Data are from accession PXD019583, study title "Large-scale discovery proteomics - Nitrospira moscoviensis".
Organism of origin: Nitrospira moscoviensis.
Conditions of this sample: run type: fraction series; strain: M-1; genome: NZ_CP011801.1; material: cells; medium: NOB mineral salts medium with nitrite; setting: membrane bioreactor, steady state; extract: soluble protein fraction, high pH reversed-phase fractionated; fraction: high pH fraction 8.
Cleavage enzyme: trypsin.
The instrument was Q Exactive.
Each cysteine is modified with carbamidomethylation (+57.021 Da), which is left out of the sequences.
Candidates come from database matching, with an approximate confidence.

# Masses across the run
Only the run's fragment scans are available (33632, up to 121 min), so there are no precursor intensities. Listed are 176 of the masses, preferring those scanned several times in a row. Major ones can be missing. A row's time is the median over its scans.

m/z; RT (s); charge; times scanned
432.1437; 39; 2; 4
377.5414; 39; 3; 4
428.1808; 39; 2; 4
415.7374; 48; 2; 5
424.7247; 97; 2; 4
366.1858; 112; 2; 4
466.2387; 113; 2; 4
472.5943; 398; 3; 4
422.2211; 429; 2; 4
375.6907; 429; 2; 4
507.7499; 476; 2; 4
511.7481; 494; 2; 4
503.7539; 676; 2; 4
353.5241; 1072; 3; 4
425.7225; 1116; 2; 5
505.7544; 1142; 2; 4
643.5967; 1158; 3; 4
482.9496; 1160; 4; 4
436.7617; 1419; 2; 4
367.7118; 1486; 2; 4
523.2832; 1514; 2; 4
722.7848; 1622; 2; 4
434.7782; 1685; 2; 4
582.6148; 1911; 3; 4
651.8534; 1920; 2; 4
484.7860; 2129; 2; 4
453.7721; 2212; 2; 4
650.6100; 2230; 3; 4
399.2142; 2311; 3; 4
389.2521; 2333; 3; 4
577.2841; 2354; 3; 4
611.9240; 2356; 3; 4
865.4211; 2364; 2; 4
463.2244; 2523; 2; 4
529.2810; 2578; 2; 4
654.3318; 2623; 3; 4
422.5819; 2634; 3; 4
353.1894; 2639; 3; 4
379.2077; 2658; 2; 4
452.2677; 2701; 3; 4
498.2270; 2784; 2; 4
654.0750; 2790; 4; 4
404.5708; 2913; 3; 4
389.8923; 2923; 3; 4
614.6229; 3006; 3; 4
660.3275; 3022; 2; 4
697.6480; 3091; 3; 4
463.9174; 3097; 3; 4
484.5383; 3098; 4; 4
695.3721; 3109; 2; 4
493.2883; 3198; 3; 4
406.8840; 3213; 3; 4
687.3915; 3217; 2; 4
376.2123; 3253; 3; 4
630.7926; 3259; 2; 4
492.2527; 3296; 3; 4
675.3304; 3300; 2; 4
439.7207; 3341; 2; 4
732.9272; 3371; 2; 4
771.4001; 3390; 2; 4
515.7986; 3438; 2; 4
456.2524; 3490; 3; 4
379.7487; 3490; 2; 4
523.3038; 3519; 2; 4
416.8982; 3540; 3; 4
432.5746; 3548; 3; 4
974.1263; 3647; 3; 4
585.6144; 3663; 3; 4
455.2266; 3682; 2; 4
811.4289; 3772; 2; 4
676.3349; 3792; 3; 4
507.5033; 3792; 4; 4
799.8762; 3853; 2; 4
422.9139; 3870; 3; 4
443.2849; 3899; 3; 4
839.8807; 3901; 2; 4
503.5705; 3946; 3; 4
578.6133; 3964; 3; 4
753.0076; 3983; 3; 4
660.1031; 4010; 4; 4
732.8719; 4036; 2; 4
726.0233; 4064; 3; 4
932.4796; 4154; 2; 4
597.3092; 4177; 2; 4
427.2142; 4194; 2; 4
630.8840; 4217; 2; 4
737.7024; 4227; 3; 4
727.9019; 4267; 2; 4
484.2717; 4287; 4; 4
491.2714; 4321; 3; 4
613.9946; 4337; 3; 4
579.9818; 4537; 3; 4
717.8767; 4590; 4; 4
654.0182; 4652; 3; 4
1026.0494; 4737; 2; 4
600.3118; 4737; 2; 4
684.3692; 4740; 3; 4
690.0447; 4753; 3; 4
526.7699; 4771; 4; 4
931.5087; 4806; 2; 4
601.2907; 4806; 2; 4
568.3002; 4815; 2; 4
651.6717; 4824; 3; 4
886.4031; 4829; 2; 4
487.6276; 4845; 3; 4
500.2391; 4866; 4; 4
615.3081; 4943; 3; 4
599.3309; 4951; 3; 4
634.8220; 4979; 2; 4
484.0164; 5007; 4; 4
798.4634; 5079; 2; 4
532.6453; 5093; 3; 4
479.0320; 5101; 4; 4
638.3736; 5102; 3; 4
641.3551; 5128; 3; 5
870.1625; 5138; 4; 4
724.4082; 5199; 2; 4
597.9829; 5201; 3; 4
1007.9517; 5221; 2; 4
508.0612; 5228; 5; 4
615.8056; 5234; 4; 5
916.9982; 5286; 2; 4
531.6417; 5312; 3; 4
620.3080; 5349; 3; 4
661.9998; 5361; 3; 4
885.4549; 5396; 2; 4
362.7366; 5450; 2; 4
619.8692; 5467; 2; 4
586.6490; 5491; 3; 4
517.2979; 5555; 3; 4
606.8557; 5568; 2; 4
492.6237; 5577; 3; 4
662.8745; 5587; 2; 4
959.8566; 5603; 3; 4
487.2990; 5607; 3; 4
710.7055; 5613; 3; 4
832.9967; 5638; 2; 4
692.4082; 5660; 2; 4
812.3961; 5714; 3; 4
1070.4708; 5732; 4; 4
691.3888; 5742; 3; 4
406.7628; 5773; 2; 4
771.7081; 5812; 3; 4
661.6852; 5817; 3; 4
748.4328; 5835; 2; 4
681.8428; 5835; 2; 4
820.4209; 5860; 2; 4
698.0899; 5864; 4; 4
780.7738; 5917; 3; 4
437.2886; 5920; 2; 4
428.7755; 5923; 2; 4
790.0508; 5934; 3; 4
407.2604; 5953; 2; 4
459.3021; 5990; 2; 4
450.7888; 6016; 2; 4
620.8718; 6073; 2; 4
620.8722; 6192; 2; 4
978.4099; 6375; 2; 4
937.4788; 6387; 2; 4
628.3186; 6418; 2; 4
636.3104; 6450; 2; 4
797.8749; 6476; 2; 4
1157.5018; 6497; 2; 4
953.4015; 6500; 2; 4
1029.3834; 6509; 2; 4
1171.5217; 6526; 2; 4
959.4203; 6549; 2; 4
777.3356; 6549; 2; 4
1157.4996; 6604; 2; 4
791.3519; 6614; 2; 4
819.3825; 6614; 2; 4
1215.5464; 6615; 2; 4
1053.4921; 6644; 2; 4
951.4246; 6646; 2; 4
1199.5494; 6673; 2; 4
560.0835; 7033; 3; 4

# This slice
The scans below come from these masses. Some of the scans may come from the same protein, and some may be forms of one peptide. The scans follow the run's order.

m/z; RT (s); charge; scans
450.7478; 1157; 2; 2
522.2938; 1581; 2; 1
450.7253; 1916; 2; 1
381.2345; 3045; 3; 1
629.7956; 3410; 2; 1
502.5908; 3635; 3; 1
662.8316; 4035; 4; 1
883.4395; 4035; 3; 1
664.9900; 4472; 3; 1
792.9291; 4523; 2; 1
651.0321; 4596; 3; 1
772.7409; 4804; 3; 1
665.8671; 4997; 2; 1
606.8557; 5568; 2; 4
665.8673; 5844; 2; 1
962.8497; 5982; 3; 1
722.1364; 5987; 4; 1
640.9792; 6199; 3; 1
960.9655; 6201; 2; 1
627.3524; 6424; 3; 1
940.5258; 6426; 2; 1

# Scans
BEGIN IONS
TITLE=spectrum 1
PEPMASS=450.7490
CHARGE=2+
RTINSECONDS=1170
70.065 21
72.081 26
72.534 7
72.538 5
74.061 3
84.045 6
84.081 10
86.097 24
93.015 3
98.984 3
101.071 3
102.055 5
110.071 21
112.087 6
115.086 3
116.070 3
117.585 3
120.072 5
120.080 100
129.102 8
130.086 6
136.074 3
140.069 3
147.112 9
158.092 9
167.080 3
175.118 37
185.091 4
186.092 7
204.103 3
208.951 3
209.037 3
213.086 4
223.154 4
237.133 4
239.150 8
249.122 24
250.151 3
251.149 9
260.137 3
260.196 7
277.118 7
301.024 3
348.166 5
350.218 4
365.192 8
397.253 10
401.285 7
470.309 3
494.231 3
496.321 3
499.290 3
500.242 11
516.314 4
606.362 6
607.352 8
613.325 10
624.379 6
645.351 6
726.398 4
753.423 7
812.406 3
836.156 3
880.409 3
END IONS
Candidate: FEQVHLK
Confidence: 0.99
Lower-ranked matches: none in contention
Matched peaks: 147.112: y1, 260.196: y2, 397.253: y3, 496.321: y4, 624.379: y5, 753.423: y6, 277.118: b2, 129.102: y1-H2O, 130.086: y1-NH3, 607.352: y5-NH3, 249.122: a2, 223.154: int HL-CO, 237.133: int VH, 251.149: int HL, 350.218: int VHL, 365.192: int QVH, 494.231: int EQVH, 72.081: imm V, 84.045: imm E-H2O, 84.081: imm K-NH3, 86.097: imm L/I, 101.071: imm Q, 102.055: imm E, 110.071: imm H, 120.080: imm F

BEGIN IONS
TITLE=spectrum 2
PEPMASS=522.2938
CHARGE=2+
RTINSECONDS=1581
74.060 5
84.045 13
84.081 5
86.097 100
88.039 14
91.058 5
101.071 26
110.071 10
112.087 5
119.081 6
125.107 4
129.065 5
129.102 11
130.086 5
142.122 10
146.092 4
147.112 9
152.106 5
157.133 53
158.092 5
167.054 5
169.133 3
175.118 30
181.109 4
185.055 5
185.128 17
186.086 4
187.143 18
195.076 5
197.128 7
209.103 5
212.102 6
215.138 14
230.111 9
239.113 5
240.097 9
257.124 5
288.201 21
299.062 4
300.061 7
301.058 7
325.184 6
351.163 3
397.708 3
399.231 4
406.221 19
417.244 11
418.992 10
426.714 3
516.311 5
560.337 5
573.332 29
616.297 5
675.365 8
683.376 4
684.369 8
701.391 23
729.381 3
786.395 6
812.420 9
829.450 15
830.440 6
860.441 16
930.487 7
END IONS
Candidate: LTQQGVELR
Confidence: 0.99
Lower-ranked matches: none in contention
Matched peaks: 175.118: y1, 288.201: y2, 417.244: y3, 516.311: y4, 573.332: y5, 701.391: y6, 829.450: y7, 215.138: b2, 158.092: y1-NH3, 399.231: y3-H2O, 683.376: y6-H2O, 684.369: y6-NH3, 812.420: y7-NH3, 406.221: y7-H2O 2+, 197.128: b2-H2O, 325.184: b3-H2O, 187.143: a2, 186.086: int QG, 212.102: int TQ-H2O, 230.111: int TQ, 257.124: int QQ, 74.060: imm T, 84.045: imm E-H2O, 86.097: imm L/I, 101.071: imm Q, 112.087: imm R-NH3

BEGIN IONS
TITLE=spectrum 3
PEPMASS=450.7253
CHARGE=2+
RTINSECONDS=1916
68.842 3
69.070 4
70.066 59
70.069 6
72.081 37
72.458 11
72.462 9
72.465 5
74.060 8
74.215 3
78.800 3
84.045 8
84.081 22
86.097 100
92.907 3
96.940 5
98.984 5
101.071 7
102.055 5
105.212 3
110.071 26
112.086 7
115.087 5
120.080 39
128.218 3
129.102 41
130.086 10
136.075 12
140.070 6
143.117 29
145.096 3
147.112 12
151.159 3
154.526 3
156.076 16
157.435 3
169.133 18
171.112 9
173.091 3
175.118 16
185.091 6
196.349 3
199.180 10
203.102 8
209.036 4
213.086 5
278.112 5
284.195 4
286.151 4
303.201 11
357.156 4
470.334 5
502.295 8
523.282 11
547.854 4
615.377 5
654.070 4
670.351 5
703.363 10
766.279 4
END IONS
Candidate: ETFGYGVK
Confidence: 0.95
Lower-ranked matches: none in contention
Matched peaks: 147.112: y1, 303.201: y3, 523.282: y5, 670.351: y6, 129.102: y1-H2O, 130.086: y1-NH3, 213.086: b2-H2O, 102.055: a1, 203.102: a2, 278.112: int GYG, 72.081: imm V, 74.060: imm T, 84.045: imm E-H2O, 84.081: imm K-NH3, 120.080: imm F, 136.075: imm Y

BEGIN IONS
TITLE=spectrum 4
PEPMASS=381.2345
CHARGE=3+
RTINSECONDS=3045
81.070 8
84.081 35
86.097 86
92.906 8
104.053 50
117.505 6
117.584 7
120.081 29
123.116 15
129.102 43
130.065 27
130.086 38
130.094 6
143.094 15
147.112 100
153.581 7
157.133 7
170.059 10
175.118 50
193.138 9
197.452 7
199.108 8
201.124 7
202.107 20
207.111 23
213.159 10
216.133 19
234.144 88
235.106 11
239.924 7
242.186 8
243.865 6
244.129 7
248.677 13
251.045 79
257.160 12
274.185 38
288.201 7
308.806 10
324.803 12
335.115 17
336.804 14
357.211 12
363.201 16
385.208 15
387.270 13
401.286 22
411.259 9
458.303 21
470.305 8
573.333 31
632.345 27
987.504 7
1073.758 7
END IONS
Candidate: LKDIVDAIVR
Confidence: 0.99
Lower-ranked matches: none in contention
Matched peaks: 175.118: y1, 274.185: y2, 387.270: y3, 458.303: y4, 573.333: y5, 242.186: b2, 357.211: b3, 257.160: y2-NH3, 84.081: imm K-NH3, 86.097: imm L/I

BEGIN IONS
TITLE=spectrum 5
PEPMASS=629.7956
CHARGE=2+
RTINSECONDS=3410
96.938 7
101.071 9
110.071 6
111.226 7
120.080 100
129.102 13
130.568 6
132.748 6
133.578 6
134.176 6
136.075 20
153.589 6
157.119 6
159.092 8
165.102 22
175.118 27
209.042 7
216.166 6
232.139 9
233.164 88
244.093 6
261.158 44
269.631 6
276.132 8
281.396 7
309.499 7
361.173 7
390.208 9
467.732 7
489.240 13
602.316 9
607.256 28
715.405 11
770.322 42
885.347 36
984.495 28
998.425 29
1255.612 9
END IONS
Candidate: LFLDYGCGTGR
Confidence: 0.99
Lower-ranked matches: none in contention
Matched peaks: 175.118: y1, 232.139: y2, 390.208: y4, 607.256: y6, 770.322: y7, 885.347: y8, 998.425: y9, 261.158: b2, 233.164: a2, 120.080: imm F, 136.075: imm Y

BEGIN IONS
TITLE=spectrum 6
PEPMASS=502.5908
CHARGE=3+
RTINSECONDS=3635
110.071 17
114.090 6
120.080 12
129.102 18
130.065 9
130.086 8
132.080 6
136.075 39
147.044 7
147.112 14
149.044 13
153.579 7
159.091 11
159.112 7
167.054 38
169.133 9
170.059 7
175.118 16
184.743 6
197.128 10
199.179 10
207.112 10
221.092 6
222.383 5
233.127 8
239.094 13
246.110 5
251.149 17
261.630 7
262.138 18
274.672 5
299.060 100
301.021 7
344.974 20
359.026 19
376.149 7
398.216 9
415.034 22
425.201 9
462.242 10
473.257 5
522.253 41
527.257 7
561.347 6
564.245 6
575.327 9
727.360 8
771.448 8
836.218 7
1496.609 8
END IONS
Candidate: LHFELSASVPYDK
Confidence: 0.99
Lower-ranked matches: none in contention
Matched peaks: 147.112: y1, 262.138: y2, 425.201: y3, 522.253: y4, 261.630: y4 2+, 251.149: b2, 398.216: b3, 527.257: b4, 129.102: y1-H2O, 130.086: y1-NH3, 376.149: int PYD, 110.071: imm H, 120.080: imm F, 136.075: imm Y

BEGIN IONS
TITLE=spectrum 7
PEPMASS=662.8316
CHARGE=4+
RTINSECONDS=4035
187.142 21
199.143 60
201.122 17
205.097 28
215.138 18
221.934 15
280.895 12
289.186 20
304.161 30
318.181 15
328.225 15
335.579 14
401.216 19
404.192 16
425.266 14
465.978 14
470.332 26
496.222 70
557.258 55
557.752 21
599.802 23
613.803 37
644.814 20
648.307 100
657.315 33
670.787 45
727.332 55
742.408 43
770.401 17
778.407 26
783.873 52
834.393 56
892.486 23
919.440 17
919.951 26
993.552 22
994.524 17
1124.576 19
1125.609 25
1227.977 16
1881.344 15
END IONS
Candidate: RYEALHNDNLSVVGADSQEFLAAK at M+1
Confidence: 0.80
Lower-ranked matches: none in contention
Matched peaks: 289.186: y3, 770.401: b6, 557.258: b9 2+, 613.803: b10 2+, 657.315: b11 2+, 834.393: b23 3+, 201.122: y2-NH3, 648.307: b11-H2O 2+

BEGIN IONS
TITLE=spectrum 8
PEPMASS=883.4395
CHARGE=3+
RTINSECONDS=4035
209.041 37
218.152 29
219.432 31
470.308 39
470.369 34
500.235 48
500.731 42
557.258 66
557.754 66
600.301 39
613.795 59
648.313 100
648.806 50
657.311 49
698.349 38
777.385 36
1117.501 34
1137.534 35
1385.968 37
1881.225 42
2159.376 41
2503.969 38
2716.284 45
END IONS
Candidate: RYEALHNDNLSVVGADSQEFLAAK at M+1
Confidence: 0.55
Lower-ranked matches: none in contention
Matched peaks: 218.152: y2, 500.235: b8 2+, 557.258: b9 2+, 613.795: b10 2+, 657.311: b11 2+, 648.313: b11-H2O 2+, 648.806: b11-NH3 2+, 698.349: b12-NH3 2+

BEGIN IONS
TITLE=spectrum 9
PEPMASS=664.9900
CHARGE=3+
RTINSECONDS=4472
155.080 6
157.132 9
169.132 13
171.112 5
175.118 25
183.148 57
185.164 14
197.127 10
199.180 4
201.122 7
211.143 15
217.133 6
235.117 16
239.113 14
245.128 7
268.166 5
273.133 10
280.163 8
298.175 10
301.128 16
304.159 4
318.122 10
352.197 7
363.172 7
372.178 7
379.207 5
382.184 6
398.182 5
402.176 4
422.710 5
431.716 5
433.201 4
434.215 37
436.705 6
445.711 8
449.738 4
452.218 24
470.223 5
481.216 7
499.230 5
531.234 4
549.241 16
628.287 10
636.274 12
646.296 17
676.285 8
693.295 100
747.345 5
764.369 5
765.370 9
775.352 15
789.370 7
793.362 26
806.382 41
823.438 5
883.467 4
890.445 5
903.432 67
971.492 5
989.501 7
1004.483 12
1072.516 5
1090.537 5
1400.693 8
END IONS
Candidate: FPHYTFPVTPLGSDVCR
Confidence: 0.99
Lower-ranked matches: none in contention
Matched peaks: 175.118: y1, 434.215: y3, 549.241: y4, 636.274: y5, 693.295: y6, 806.382: y7, 903.432: y8, 452.218: y8 2+, 1004.483: y9, 245.128: b2, 382.184: b3, 646.296: b5, 793.362: b6, 445.711: b7 2+, 1090.537: b9, 318.122: y2-NH3, 531.234: y4-H2O, 628.287: b5-H2O, 775.352: b6-H2O, 436.705: b7-H2O 2+, 1072.516: b9-H2O, 217.133: a2, 765.370: a6, 169.132: int PV-CO, 171.112: int LG, 183.148: int PL-CO, 197.127: int PV, 201.122: int VT, 211.143: int PL, 235.117: int PH, 268.166: int PLG, 273.133: int HY-CO, 280.163: int PVT-H2O, 298.175: int PVT, 301.128: int HY, 398.182: int PHY, 402.176: int HYT, 470.223: int PLGSD, 499.230: int PHYT

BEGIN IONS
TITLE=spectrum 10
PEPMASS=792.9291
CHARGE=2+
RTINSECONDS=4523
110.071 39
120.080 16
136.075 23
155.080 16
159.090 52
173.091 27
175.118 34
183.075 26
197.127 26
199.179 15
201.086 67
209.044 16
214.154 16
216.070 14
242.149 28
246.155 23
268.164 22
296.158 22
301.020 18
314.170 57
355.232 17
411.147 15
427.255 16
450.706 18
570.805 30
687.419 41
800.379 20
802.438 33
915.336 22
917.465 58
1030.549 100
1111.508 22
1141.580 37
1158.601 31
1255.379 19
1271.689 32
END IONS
Candidate: EAILQLDDQSLIAR
Confidence: 0.99
Lower-ranked matches: none in contention
Matched peaks: 175.118: y1, 246.155: y2, 802.438: y7, 917.465: y8, 1030.549: y9, 1158.601: y10, 1271.689: y11, 201.086: b2, 314.170: b3, 427.255: b4, 1141.580: y10-NH3, 570.805: y10-H2O 2+, 183.075: b2-H2O, 296.158: b3-H2O, 173.091: a2, 214.154: int LQ-CO, 242.149: int LQ, 355.232: int ILQ

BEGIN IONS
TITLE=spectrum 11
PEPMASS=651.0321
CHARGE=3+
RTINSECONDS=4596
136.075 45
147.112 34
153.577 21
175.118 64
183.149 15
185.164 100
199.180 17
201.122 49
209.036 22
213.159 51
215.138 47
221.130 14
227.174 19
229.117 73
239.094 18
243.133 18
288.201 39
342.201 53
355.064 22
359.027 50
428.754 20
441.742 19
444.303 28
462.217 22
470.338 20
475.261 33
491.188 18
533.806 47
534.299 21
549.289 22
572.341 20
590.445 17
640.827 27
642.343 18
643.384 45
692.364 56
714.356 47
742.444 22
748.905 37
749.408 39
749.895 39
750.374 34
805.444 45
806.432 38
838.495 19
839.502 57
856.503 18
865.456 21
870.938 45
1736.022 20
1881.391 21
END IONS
Candidate: LDILLTTDALPPRDELR
Confidence: 0.99
Lower-ranked matches: none in contention
Matched peaks: 175.118: y1, 288.201: y2, 441.742: y7 2+, 533.806: y9 2+, 692.364: y12 2+, 748.905: y13 2+, 805.444: y14 2+, 229.117: b2, 342.201: b3, 865.456: y7-NH3, 201.122: a2, 749.408: y13 2+ isotope

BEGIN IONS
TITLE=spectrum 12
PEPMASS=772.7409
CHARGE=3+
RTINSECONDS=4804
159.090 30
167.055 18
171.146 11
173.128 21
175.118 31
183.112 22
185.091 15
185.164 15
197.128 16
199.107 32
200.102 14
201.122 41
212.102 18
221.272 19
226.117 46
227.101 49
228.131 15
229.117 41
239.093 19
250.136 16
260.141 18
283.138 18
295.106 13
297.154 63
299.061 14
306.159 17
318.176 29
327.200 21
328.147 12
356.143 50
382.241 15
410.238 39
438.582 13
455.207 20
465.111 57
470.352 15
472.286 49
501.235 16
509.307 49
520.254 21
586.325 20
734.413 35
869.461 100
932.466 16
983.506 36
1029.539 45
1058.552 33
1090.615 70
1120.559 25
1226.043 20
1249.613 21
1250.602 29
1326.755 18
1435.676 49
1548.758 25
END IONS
Candidate: MKPGAALVIWEHNPWNPVTR
Confidence: 0.99
Lower-ranked matches: none in contention
Matched peaks: 175.118: y1, 472.286: y4, 586.325: y5, 869.461: y7, 983.506: y8, 1120.559: y9, 1249.613: y10, 1435.676: y11, 1548.758: y12, 260.141: b2, 228.131: y4-NH3 2+, 200.102: int GAA, 226.117: int PGA, 297.154: int PGAA, 410.238: int PGAAL, 509.307: int PGAALV, 159.090: imm W

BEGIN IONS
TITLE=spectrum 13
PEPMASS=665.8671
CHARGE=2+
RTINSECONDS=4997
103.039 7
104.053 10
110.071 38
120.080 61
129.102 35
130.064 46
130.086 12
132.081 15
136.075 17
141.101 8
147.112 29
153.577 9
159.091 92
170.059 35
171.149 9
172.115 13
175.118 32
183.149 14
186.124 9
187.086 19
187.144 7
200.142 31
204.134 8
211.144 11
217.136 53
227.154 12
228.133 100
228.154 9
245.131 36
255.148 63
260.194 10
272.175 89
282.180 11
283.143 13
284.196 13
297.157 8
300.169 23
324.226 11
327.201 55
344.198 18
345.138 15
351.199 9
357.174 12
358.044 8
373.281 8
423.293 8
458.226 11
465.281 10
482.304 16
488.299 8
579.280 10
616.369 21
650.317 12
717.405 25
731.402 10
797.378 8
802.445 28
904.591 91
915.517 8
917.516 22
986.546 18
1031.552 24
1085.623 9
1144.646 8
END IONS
Candidate: WLNSLTQDLLK
Confidence: 0.99
Lower-ranked matches: none in contention
Matched peaks: 147.112: y1, 260.194: y2, 373.281: y3, 488.299: y4, 616.369: y5, 717.405: y6, 917.516: y8, 1031.552: y9, 1144.646: y10, 300.169: b2, 129.102: y1-H2O, 130.086: y1-NH3, 272.175: a2, 345.138: int TQD, 357.174: int QDL, 159.091: imm W

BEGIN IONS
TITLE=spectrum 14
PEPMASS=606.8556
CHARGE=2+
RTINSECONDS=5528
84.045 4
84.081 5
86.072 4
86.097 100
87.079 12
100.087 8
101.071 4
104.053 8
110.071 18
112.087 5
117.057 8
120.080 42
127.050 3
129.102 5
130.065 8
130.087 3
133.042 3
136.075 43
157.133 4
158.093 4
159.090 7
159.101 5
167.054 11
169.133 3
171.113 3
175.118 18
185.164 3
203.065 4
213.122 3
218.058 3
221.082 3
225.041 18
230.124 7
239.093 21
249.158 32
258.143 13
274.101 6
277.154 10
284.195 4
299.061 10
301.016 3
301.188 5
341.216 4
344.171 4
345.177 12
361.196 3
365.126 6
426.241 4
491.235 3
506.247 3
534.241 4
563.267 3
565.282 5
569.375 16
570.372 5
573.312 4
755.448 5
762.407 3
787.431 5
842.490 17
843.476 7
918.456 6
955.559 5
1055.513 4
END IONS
Candidate: SGLLSWPALLR
Confidence: 0.99
Lower-ranked matches: none in contention
Matched peaks: 175.118: y1, 569.375: y5, 755.448: y6, 842.490: y7, 955.559: y8, 258.143: b3, 158.093: y1-NH3, 127.050: b2-H2O, 284.195: int GLL, 86.097: imm L/I, 112.087: imm R-NH3, 159.090: imm W

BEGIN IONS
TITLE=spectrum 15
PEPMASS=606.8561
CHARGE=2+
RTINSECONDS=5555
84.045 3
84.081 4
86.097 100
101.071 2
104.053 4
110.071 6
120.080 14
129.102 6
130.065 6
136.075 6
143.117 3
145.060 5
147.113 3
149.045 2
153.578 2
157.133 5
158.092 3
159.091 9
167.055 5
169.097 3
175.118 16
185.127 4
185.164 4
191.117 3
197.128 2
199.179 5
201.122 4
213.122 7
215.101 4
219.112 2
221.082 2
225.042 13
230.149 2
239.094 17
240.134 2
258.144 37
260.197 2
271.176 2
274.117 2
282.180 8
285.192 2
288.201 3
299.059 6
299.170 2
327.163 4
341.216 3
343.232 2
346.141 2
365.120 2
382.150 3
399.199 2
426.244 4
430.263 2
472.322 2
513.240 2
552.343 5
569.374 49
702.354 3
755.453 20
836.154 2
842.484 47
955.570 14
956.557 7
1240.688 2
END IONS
The same precursor as scan 14 and at about the same time. Shared peaks include that scan's b3, y1, y5, y6, y7 and y8.
Candidate: SGLLSWPALLR
Confidence: 0.99
Lower-ranked matches: none in contention
Matched peaks: 175.118: y1, 288.201: y2, 472.322: y4, 569.374: y5, 285.192: y5 2+, 755.453: y6, 842.484: y7, 955.570: y8, 145.060: b2, 258.144: b3, 158.092: y1-NH3, 271.176: y2-NH3, 552.343: y5-NH3, 240.134: b3-H2O, 230.149: a3, 157.133: int AL-CO, 169.097: int PA, 185.127: int AL, 201.122: int LS, 274.117: int SW, 282.180: int PAL, 86.097: imm L/I, 159.091: imm W

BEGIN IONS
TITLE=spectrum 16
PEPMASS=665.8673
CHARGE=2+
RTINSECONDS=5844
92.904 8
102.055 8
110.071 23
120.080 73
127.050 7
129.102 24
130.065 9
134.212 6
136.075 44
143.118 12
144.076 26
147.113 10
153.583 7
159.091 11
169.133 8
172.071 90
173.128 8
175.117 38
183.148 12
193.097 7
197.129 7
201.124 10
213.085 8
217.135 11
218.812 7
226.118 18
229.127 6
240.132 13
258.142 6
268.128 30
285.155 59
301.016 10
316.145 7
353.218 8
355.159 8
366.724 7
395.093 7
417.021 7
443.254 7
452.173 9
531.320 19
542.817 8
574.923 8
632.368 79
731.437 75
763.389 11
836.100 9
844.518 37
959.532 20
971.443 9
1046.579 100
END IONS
Candidate: NGLSDLVTALTAR
Confidence: 0.99
Lower-ranked matches: none in contention
Matched peaks: 175.117: y1, 531.320: y5, 632.368: y6, 731.437: y7, 844.518: y8, 1046.579: y10, 172.071: b2, 285.155: b3, 229.127: y2-NH3, 443.254: y4-NH3, 268.128: b3-NH3, 355.159: b4-NH3, 144.076: a2, 173.128: int LS-CO, 201.124: int LS, 240.132: int GLS-H2O, 258.142: int GLS

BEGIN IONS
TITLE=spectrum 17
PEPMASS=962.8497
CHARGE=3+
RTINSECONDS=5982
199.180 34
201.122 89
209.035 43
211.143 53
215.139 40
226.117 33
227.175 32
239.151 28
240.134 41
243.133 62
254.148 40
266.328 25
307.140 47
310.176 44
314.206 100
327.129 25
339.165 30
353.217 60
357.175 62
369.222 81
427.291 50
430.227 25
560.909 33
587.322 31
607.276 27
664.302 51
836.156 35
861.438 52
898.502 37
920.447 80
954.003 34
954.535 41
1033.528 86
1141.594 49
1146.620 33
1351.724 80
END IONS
Candidate: IETYYHLLLMQKPLFSAAIDQVYK at M+2
Confidence: 0.90
Lower-ranked matches: none in contention
Matched peaks: 310.176: y2, 1141.594: y10, 1351.724: y12, 243.133: b2, 920.447: b7, 1033.528: b8, 1146.620: b9, 861.438: y15-NH3 2+, 215.139: a2, 357.175: int IDQ, 587.322: int PLFSAA

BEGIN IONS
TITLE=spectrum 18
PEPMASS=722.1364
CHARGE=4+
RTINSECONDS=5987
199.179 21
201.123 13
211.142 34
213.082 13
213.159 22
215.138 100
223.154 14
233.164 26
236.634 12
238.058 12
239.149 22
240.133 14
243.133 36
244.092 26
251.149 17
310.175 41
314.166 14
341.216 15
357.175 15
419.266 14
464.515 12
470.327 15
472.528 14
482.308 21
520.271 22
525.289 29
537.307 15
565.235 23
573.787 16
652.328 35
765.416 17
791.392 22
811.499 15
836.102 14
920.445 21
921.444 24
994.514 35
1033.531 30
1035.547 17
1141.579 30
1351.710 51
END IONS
Candidate: IETYYHLLLMQKPLFSAAIDQVYK at M+1
Confidence: 0.90
Lower-ranked matches: none in contention
Matched peaks: 310.175: y2, 537.307: y4, 652.328: y5, 765.416: y6, 994.514: y9, 1141.579: y10, 1351.710: y12, 243.133: b2, 920.445: b7, 1033.531: b8, 520.271: y4-NH3, 215.138: a2, 211.142: int PL, 223.154: int HL-CO, 244.092: int DQ, 251.149: int HL, 357.175: int IDQ, 565.235: int TYYH, 921.444: b7 isotope

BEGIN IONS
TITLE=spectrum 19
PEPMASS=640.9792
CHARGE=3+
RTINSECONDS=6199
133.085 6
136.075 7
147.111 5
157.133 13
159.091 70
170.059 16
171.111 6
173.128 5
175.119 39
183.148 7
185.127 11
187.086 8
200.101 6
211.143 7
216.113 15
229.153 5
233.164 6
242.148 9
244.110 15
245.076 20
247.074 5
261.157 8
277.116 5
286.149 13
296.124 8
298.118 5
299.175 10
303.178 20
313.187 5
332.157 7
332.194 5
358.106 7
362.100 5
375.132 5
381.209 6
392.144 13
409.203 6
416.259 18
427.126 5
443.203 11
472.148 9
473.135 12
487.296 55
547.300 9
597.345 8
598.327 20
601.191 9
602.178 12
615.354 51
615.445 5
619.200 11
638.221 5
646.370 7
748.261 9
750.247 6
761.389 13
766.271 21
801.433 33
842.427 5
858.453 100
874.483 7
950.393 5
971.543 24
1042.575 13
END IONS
Candidate: QDMDEFLALGWQAIQR
Confidence: 0.99
Lower-ranked matches: none in contention
Matched peaks: 175.119: y1, 303.178: y2, 416.259: y3, 487.296: y4, 615.354: y5, 801.433: y6, 858.453: y7, 971.543: y8, 1042.575: y9, 375.132: b3, 619.200: b5, 766.271: b6, 950.393: b8, 286.149: y2-NH3, 598.327: y5-NH3, 358.106: b3-NH3, 472.148: b4-H2O, 473.135: b4-NH3, 601.191: b5-H2O, 602.178: b5-NH3, 748.261: b6-H2O, 157.133: int LA-CO, 171.111: int LG, 185.127: int LA, 200.101: int QA, 233.164: int FL-CO, 242.148: int IQ, 245.076: int DE, 247.074: int DM, 261.157: int FL, 277.116: int EF, 313.187: int QAI, 332.194: int FLA, 362.100: int DMD, 392.144: int DEF, 443.203: int GWQA, 159.091: imm W

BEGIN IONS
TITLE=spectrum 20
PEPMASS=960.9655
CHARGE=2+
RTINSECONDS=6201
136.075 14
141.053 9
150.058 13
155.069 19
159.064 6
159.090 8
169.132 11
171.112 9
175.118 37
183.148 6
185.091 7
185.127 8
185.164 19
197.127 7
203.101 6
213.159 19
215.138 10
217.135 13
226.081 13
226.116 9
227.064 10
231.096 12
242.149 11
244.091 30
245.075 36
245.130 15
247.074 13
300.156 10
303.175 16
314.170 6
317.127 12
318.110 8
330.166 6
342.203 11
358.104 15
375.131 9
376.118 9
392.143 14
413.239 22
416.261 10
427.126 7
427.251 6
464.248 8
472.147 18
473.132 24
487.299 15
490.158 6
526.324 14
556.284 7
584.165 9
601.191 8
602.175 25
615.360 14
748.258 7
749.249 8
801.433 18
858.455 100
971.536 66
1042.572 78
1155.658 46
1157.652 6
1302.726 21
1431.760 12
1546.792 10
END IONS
The same neutral mass as scan 19, in a different charge state and at about the same time. The peaks in common include that scan's y2, y3, y4, y5, y6, y7, y8 and y9.
Candidate: QDMDEFLALGWQAIQR
Confidence: 0.99
Lower-ranked matches: none in contention
Matched peaks: 175.118: y1, 303.175: y2, 416.261: y3, 487.299: y4, 615.360: y5, 801.433: y6, 858.455: y7, 971.536: y8, 1042.572: y9, 1155.658: y10, 1302.726: y11, 1431.760: y12, 1546.792: y13, 244.091: b2, 375.131: b3, 490.158: b4, 226.081: b2-H2O, 227.064: b2-NH3, 358.104: b3-NH3, 472.147: b4-H2O, 473.132: b4-NH3, 601.191: b5-H2O, 602.175: b5-NH3, 748.258: b6-H2O, 749.249: b6-NH3, 171.112: int LG, 185.127: int LA, 242.149: int IQ, 245.075: int DE, 247.074: int DM, 376.118: int MDE, 392.143: int DEF, 159.090: imm W

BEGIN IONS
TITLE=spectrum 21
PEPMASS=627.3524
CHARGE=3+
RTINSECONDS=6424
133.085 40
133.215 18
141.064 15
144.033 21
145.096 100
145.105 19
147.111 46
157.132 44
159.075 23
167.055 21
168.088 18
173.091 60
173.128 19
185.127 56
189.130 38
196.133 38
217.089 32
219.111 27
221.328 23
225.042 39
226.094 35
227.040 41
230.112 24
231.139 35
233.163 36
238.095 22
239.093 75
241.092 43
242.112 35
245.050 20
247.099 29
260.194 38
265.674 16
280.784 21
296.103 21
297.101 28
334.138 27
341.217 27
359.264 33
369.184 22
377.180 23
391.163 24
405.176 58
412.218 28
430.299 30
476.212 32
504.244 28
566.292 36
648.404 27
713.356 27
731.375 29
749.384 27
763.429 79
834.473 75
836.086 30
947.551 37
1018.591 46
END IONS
Candidate: TASITGAFIALADAFAVLK
Confidence: 0.99
Lower-ranked matches: none in contention
Matched peaks: 147.111: y1, 260.194: y2, 359.264: y3, 430.299: y4, 648.404: y6, 763.429: y7, 834.473: y8, 947.551: y9, 1018.591: y10, 173.091: b2, 749.384: b8, 242.112: b3-H2O, 731.375: b8-H2O, 145.096: a2, 230.112: int TGA, 334.138: int DAF, 377.180: int TGAF, 405.176: int ADAF

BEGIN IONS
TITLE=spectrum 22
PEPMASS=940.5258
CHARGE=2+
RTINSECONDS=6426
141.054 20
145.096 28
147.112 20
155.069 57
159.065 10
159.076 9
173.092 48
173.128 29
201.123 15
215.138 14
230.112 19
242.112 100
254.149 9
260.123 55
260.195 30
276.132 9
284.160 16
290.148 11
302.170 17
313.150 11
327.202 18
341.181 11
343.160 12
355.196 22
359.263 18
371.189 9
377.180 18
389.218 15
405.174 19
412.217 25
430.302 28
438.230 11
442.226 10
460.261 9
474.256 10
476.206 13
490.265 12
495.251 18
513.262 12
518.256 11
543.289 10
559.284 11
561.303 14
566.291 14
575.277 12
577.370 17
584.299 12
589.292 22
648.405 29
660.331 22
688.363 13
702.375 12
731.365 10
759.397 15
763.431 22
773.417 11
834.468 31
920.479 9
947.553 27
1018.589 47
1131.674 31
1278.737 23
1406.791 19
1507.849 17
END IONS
Same neutral mass as scan 21, at another charge and at about the same time. The peaks in common include scan 21's y2, y3, y4, y6, y7, y8, y9 and y10.
Candidate: TASITGAFIALADAFAVLK
Confidence: 0.99
Lower-ranked matches: none in contention
Matched peaks: 147.112: y1, 260.195: y2, 359.263: y3, 430.302: y4, 577.370: y5, 648.405: y6, 763.431: y7, 834.468: y8, 947.553: y9, 1018.589: y10, 1131.674: y11, 1278.737: y12, 1406.791: y14, 1507.849: y15, 173.092: b2, 260.123: b3, 474.256: b5, 242.112: b3-H2O, 355.196: b4-H2O, 513.262: b6-H2O, 584.299: b7-H2O, 731.365: b8-H2O, 145.096: a2, 159.076: int AS, 173.128: int SI-CO, 201.123: int SI, 215.138: int IT, 230.112: int TGA, 276.132: int GAF, 284.160: int SIT-H2O, 290.148: int AFA, 302.170: int SIT, 371.189: int ALAD, 377.180: int TGAF, 389.218: int GAFI, 405.174: int ADAF

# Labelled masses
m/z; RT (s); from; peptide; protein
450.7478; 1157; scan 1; FEQVHLK; DUF3422 domain-containing protein (A0A0K2GH96)
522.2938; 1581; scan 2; LTQQGVELR; hemY
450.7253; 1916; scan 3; ETFGYGVK; DUF3422 domain-containing protein (A0A0K2GH96)
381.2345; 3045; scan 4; LKDIVDAIVR; DUF3422 domain-containing protein (A0A0K2GH96)
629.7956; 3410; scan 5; LFLDYGCGTGR; Putative SAM-dependent methyltransferase (A0A0K2GFN0)
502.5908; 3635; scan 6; LHFELSASVPYDK; DUF3422 domain-containing protein (A0A0K2GH96)
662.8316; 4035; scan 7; RYEALHNDNLSVVGADSQEFLAAK at M+1 (uncertain); Putative SAM-dependent methyltransferase (A0A0K2GFN0), if the peptide is right
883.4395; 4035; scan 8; RYEALHNDNLSVVGADSQEFLAAK at M+1 (uncertain); Putative SAM-dependent methyltransferase (A0A0K2GFN0), if the peptide is right
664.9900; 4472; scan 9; FPHYTFPVTPLGSDVCR; DUF3422 domain-containing protein (A0A0K2GH96)
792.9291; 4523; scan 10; EAILQLDDQSLIAR; hemY
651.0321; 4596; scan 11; LDILLTTDALPPRDELR; DUF3422 domain-containing protein (A0A0K2GH96)
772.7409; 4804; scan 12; MKPGAALVIWEHNPWNPVTR; Putative SAM-dependent methyltransferase (A0A0K2GFN0)
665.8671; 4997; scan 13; WLNSLTQDLLK; DUF3422 domain-containing protein (A0A0K2GH96)
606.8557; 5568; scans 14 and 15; SGLLSWPALLR; hemY
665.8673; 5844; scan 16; NGLSDLVTALTAR; hemY
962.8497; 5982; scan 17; IETYYHLLLMQKPLFSAAIDQVYK at M+2; DUF3422 domain-containing protein (A0A0K2GH96)
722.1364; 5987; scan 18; IETYYHLLLMQKPLFSAAIDQVYK at M+1; DUF3422 domain-containing protein (A0A0K2GH96)
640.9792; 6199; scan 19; QDMDEFLALGWQAIQR; rph
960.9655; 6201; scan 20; QDMDEFLALGWQAIQR; rph
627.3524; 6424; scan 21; TASITGAFIALADAFAVLK; rph
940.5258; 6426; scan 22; TASITGAFIALADAFAVLK; rph

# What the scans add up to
- Scans 1, 3, 4, 6, 9, 11, 13, 17 and 18: 8 peptides of DUF3422 domain-containing protein (NITMOv2_3590, A0A0K2GH96). These scans cover residues 75-82, 123-156, 204-244, 264-274 and 282-294 of its 455 residues.
- Scans 2, 10, 14, 15 and 16: 4 peptides of Coproporphyrinogen III oxidase (hemY, A0A0K2G9A8). These scans cover residues 125-135, 233-254 and 383-396 of its 483 residues.
- Scans 5 and 12: 2 peptides of Putative SAM-dependent methyltransferase (NITMOv2_3376, A0A0K2GFN0). These scans cover residues 56-66 and 146-165 of its 236 residues. Scans 7 and 8 may belong here too.
- Scans 19, 20, 21 and 22: 2 peptides of Ribonuclease PH (rph, A0A0K2GCU8). These scans cover residues 134-152 and 219-234 of its 247 residues.